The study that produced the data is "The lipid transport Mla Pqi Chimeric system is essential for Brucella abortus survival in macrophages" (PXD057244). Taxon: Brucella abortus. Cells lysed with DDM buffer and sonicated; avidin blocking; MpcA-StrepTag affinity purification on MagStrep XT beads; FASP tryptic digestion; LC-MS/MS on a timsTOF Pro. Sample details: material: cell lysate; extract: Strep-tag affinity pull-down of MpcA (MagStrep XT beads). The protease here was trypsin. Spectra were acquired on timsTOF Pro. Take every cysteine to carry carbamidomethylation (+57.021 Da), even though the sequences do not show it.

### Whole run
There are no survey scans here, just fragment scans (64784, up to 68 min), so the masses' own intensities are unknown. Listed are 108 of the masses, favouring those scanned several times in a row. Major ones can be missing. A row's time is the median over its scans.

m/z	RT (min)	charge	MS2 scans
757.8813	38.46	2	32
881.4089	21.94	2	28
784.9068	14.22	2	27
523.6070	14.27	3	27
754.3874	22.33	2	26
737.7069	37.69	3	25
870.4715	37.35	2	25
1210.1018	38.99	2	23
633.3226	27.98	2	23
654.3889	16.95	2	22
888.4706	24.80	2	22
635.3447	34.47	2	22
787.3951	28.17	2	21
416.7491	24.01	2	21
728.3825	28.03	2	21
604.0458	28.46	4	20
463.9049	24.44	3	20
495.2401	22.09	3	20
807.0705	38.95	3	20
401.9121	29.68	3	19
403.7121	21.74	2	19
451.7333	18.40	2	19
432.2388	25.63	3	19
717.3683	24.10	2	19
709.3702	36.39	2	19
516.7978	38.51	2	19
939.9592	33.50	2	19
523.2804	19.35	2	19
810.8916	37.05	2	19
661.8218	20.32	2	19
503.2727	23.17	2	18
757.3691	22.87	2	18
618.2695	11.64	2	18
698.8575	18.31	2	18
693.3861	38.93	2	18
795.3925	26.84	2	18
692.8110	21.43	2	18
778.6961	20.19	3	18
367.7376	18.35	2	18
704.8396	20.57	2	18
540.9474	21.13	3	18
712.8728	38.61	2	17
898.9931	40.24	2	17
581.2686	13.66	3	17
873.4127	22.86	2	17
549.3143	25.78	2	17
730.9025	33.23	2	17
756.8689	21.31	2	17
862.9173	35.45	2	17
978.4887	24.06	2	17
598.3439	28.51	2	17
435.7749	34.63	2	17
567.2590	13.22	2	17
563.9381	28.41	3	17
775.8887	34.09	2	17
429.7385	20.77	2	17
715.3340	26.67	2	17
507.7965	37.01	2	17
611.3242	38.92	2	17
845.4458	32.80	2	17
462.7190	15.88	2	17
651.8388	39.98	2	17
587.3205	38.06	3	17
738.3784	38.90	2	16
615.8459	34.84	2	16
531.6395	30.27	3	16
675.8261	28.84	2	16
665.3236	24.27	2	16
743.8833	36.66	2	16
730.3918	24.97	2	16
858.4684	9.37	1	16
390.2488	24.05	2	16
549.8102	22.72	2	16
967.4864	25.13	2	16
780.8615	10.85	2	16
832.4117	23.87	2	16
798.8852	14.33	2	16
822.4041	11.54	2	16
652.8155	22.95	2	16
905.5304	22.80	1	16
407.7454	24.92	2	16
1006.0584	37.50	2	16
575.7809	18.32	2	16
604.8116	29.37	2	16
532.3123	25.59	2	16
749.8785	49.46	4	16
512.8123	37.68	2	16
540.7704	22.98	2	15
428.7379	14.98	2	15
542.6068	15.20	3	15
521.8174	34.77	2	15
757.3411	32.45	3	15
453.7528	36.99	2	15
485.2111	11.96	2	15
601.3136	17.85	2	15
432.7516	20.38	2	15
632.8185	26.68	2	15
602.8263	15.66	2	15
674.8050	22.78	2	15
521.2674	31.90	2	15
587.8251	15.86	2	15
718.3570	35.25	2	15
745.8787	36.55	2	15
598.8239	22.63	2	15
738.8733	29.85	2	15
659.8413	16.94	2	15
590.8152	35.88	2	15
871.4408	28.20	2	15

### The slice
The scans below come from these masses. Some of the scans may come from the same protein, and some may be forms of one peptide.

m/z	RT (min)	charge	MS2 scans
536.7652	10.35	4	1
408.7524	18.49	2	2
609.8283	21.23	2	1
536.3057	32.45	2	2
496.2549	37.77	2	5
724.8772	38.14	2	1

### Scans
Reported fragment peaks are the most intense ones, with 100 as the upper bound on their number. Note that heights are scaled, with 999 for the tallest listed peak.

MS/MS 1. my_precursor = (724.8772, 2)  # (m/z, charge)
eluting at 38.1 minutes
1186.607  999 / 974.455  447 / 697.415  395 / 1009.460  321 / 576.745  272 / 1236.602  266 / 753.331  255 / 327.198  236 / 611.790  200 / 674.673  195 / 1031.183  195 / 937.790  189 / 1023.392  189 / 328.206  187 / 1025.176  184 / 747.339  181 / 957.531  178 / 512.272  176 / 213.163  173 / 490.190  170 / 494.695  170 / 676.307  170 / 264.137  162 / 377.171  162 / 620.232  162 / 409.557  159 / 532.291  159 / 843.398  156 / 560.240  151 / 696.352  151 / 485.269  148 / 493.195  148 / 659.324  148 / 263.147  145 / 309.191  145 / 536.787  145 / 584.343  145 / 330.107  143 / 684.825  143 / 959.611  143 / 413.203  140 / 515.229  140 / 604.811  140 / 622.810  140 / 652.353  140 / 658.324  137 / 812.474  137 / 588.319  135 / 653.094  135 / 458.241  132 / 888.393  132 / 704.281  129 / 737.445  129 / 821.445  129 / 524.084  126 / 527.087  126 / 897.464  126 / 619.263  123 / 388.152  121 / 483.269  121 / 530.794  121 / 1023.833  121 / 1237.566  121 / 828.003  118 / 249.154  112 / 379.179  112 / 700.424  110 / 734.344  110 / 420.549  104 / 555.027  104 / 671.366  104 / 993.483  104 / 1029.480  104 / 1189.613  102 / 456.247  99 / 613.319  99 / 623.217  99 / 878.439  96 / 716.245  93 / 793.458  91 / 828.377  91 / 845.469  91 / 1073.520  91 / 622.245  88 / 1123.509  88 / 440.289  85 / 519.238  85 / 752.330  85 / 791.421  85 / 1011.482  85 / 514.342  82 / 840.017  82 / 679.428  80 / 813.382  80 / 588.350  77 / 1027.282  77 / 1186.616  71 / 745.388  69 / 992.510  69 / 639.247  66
Peptide: LVGGIKEPYNDML
Certainty: 99%
Other contenders: none found
Source protein: Uncharacterized protein (BruAb2_0603, Q578B9)
Identified fragments: [(263.147, "y2+"), (752.330, "y6+"), (1009.460, "y8+"), (1236.602, "y11+"), (213.163, "b2+"), (327.198, "b4+"), (440.289, "b5+"), (697.415, "b7+"), (957.531, "b9+"), (1186.607, "b11+"), (659.324, "b12++"), (309.191, "b4-H2O+"), (490.190, "int(PYND)")]

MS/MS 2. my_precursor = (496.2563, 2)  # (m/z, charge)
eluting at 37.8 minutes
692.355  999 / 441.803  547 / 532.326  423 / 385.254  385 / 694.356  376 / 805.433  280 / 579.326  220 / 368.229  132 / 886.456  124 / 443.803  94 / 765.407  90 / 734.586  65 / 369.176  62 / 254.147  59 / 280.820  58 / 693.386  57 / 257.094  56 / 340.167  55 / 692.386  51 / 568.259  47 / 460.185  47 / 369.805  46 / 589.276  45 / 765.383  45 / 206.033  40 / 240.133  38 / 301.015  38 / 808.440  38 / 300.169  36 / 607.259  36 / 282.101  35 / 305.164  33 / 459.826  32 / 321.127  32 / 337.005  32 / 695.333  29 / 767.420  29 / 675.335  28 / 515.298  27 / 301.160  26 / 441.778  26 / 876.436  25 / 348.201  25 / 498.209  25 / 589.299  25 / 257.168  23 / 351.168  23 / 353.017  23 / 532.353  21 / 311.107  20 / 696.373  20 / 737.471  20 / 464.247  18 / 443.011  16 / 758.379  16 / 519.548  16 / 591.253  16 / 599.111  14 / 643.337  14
Peptide: DAICFPIR
Certainty: 99%
Other contenders: none found
Source protein: Uncharacterized protein (BruAb2_0603, Q578B9)
Identified fragments: [(385.254, "y3+"), (532.326, "y4+"), (692.355, "y5+"), (805.433, "y6+"), (460.185, "b4+"), (607.259, "b5+"), (368.229, "y3-NH3+"), (515.298, "y4-NH3+"), (675.335, "y5-NH3+")]

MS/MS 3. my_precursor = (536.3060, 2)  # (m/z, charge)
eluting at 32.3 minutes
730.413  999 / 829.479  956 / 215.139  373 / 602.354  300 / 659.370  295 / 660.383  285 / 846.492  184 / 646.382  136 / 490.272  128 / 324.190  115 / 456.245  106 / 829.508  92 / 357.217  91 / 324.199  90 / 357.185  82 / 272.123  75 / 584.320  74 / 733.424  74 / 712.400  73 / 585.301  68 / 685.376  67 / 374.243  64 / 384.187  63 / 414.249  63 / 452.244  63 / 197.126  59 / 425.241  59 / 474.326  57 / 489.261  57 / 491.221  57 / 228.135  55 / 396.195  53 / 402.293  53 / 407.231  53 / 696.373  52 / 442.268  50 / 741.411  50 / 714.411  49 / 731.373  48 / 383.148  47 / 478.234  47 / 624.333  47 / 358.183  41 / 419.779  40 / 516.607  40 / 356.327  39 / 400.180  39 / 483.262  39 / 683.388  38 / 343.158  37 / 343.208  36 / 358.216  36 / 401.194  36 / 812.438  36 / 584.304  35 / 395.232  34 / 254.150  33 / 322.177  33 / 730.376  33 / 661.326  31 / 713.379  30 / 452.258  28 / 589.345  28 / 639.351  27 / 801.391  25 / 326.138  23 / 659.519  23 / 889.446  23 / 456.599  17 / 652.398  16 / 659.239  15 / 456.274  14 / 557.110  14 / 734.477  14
Peptide: EIVAGLDNLK
Certainty: 99%
Other contenders: none found
Source protein: Glycosyl transferase WboA (wboA, Q57DE6)
Identified fragments: [(374.243, "y3+"), (489.261, "y4+"), (602.354, "y5+"), (659.370, "y6+"), (730.413, "y7+"), (829.479, "y8+"), (357.217, "y3-NH3+"), (712.400, "y7-H2O+"), (713.379, "y7-NH3+"), (812.438, "y8-NH3+"), (324.190, "b3-H2O+"), (395.232, "b4-H2O+"), (452.244, "b5-H2O+"), (215.139, "a2+"), (228.135, "int(NL)"), (456.245, "int(LDNL)")]

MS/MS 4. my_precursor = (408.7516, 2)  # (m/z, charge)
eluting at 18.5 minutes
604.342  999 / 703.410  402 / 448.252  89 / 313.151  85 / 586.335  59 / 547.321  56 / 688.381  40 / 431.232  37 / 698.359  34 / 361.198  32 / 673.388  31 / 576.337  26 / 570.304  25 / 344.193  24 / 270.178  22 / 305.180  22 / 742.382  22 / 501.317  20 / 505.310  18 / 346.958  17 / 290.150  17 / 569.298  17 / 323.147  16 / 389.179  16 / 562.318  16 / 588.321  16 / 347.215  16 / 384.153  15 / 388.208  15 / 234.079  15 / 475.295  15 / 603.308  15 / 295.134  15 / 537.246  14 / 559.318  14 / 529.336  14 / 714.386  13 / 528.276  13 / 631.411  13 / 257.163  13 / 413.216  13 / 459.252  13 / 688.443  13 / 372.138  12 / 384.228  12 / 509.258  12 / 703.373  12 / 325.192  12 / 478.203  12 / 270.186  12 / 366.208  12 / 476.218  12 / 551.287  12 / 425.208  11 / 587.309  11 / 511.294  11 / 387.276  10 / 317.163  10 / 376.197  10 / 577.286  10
Peptide: IVGVSSVR
Certainty: 99%
Other contenders: none found
Source protein: Glycosyl transferase WboA (wboA, Q57DE6)
Identified fragments: [(448.252, "y4+"), (547.321, "y5+"), (604.342, "y6+"), (703.410, "y7+"), (270.178, "b3+"), (257.163, "y2-NH3+"), (344.193, "y3-NH3+"), (586.335, "y6-H2O+"), (587.309, "y6-NH3+")]

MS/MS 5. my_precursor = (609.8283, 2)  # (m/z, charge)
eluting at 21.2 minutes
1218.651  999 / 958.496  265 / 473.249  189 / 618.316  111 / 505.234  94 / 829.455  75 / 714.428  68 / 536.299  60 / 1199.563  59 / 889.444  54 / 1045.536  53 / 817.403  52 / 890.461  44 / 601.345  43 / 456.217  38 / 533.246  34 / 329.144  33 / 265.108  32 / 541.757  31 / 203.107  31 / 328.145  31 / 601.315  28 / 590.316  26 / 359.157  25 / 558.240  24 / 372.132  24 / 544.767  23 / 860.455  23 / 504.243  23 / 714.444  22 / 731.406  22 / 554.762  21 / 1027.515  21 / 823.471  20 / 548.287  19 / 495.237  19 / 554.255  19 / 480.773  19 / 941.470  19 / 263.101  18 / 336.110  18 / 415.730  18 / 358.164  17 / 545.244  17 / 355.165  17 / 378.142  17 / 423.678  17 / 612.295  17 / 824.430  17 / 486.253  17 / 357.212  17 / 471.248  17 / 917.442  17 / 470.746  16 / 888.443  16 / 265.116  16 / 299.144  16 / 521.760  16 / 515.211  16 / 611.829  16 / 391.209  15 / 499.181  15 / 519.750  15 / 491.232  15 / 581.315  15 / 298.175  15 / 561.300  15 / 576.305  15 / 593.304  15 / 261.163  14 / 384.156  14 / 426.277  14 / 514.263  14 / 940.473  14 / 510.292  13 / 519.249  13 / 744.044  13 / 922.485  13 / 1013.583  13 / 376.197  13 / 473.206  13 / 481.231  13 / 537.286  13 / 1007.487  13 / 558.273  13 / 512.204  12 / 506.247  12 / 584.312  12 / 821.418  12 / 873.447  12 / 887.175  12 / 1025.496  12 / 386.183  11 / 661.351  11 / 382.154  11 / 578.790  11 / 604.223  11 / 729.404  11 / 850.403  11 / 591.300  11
Peptide: FIEDLKPSNR
Certainty: 99%
Other contenders: none found
Source protein: Uncharacterized protein (BruAb2_0603, Q578B9)
Identified fragments: [(376.197, "y3+"), (473.249, "y4+"), (601.345, "y5+"), (714.428, "y6+"), (829.455, "y7+"), (958.496, "y8+"), (536.299, "y9++"), (261.163, "b2+"), (505.234, "b4+"), (618.316, "b5+"), (456.217, "y4-NH3+"), (584.312, "y5-NH3+"), (941.470, "y8-NH3+"), (470.746, "y8-H2O++"), (471.248, "y8-NH3++"), (1027.515, "b9-NH3+"), (514.263, "b9-NH3++"), (601.315, "precursor-NH3++"), (1218.651, "precursor+"), (357.212, "int(DLK)"), (358.164, "int(IED)"), (426.277, "int(LKPS)")]

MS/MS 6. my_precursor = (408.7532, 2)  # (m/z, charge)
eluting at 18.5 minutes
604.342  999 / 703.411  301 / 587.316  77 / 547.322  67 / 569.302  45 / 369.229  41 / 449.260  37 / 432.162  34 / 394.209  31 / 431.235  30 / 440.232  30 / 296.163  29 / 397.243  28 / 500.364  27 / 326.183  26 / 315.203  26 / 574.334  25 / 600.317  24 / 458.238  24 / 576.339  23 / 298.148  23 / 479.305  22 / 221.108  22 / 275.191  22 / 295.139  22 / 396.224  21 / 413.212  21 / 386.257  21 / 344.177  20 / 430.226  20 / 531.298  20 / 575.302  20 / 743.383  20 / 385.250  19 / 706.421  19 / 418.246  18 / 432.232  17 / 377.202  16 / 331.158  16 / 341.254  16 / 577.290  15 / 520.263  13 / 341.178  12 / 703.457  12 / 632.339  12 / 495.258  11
The same precursor as scan 4 and at about the same time. Shared peaks include that scan's y5+, y6+ and y7+.
Peptide: IVGVSSVR
Certainty: 85%
Other contenders: something else (15%)
Source protein: Glycosyl transferase WboA (wboA, Q57DE6)
Identified fragments: [(547.322, "y5+"), (604.342, "y6+"), (703.411, "y7+"), (587.316, "y6-NH3+"), (331.158, "int(GVSS)")]

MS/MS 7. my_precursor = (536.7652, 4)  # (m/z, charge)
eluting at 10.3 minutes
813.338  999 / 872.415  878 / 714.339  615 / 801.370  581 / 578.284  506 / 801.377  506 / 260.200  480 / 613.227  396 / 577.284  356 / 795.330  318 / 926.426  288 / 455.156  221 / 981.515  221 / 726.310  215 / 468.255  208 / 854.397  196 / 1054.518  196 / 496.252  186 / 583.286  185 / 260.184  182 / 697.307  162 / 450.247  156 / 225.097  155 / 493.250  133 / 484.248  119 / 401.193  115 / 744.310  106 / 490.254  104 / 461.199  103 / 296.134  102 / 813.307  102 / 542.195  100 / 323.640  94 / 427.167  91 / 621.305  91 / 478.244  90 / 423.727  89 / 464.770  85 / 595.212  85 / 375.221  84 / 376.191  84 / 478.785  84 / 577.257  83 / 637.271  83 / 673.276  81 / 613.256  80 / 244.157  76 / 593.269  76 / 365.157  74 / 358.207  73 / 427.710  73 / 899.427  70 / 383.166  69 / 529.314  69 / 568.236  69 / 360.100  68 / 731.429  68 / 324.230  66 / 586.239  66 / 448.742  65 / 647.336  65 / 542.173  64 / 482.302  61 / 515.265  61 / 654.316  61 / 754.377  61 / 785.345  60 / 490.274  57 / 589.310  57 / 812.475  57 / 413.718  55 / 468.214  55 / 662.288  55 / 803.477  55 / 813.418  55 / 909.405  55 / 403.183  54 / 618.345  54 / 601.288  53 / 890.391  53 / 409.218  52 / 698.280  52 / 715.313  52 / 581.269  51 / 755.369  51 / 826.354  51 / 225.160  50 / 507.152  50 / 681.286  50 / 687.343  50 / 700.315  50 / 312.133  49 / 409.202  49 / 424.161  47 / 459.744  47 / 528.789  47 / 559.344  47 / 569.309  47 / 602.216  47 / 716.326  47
Peptide: none found
Seems to contain ions of: SLASHSDDLK/2 at m/z 536.77, with y3+ 375.221, y4+ 490.254, b5+ 496.252, y5+ 577.284, b6+ 583.286, y6+ 714.339, y7+ 801.370, b8+ 813.338, y8+ 872.415, b9+ 926.426

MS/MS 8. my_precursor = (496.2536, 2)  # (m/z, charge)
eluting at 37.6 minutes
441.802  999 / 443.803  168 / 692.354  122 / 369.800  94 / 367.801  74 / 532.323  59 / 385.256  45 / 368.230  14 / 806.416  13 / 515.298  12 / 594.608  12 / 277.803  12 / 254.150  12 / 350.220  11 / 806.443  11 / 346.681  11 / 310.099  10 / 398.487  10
Same precursor as scan 2 and at about the same time. Recurring here: that scan's y3+, y4+ and y5+.
Peptide: DAICFPIR
Certainty: 90%
Other contenders: none found
Source protein: Uncharacterized protein (BruAb2_0603, Q578B9)
Identified fragments: [(385.256, "y3+"), (532.323, "y4+"), (692.354, "y5+"), (346.681, "y5++"), (368.230, "y3-NH3+"), (515.298, "y4-NH3+")]

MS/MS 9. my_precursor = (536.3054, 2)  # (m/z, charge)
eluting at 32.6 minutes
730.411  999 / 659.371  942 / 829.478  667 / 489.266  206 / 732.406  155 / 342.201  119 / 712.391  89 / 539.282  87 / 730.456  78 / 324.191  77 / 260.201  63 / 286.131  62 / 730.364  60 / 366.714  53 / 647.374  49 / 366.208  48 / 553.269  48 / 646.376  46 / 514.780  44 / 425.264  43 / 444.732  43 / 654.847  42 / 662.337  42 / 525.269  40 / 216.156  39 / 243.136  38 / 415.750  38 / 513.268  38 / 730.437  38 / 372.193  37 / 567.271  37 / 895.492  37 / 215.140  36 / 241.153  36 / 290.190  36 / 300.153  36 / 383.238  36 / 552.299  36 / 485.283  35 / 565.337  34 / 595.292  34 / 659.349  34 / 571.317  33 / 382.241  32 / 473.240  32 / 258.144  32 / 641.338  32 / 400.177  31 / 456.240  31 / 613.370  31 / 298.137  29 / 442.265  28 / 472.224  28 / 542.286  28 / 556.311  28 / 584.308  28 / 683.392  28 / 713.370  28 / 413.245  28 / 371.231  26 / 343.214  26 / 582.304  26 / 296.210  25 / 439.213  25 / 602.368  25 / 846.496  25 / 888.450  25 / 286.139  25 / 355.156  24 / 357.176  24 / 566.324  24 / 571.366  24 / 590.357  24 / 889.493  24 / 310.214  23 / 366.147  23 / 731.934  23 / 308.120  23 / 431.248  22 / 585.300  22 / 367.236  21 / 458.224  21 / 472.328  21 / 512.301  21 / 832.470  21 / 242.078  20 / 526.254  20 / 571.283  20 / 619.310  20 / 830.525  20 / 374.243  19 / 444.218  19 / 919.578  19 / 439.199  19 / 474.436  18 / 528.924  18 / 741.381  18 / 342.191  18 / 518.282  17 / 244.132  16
Same precursor as scan 3 and at about the same time. Shared peaks include scan 3's y3+, y4+, y6+, y7+ and y8+.
Peptide: EIVAGLDNLK
Certainty: 99%
Other contenders: none found
Source protein: Glycosyl transferase WboA (wboA, Q57DE6)
Identified fragments: [(260.201, "y2+"), (374.243, "y3+"), (489.266, "y4+"), (659.371, "y6+"), (730.411, "y7+"), (829.478, "y8+"), (243.136, "b2+"), (342.201, "b3+"), (413.245, "b4+"), (712.391, "y7-H2O+"), (713.370, "y7-NH3+"), (324.191, "b3-H2O+"), (565.337, "b6-H2O+"), (215.140, "a2+"), (286.139, "int(GLD)"), (357.176, "int(AGLD)")]

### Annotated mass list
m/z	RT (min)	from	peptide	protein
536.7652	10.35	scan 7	unknown	-
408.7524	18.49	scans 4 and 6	IVGVSSVR	wboA
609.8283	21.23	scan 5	FIEDLKPSNR	Uncharacterized protein (Q578B9)
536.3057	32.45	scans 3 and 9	EIVAGLDNLK	wboA
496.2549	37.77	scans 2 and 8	DAICFPIR	Uncharacterized protein (Q578B9)
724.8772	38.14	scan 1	LVGGIKEPYNDML	Uncharacterized protein (Q578B9)

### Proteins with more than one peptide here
- Scans 1, 2, 5 and 8: 3 peptides of Uncharacterized protein (BruAb2_0603, Q578B9). These scans cover residues 50-67 and 89-101 of its 101 residues.
- Scans 3, 4, 6 and 9: 2 peptides of Glycosyl transferase WboA (wboA, Q57DE6). These scans cover residues 251-258 and 280-289 of its 410 residues.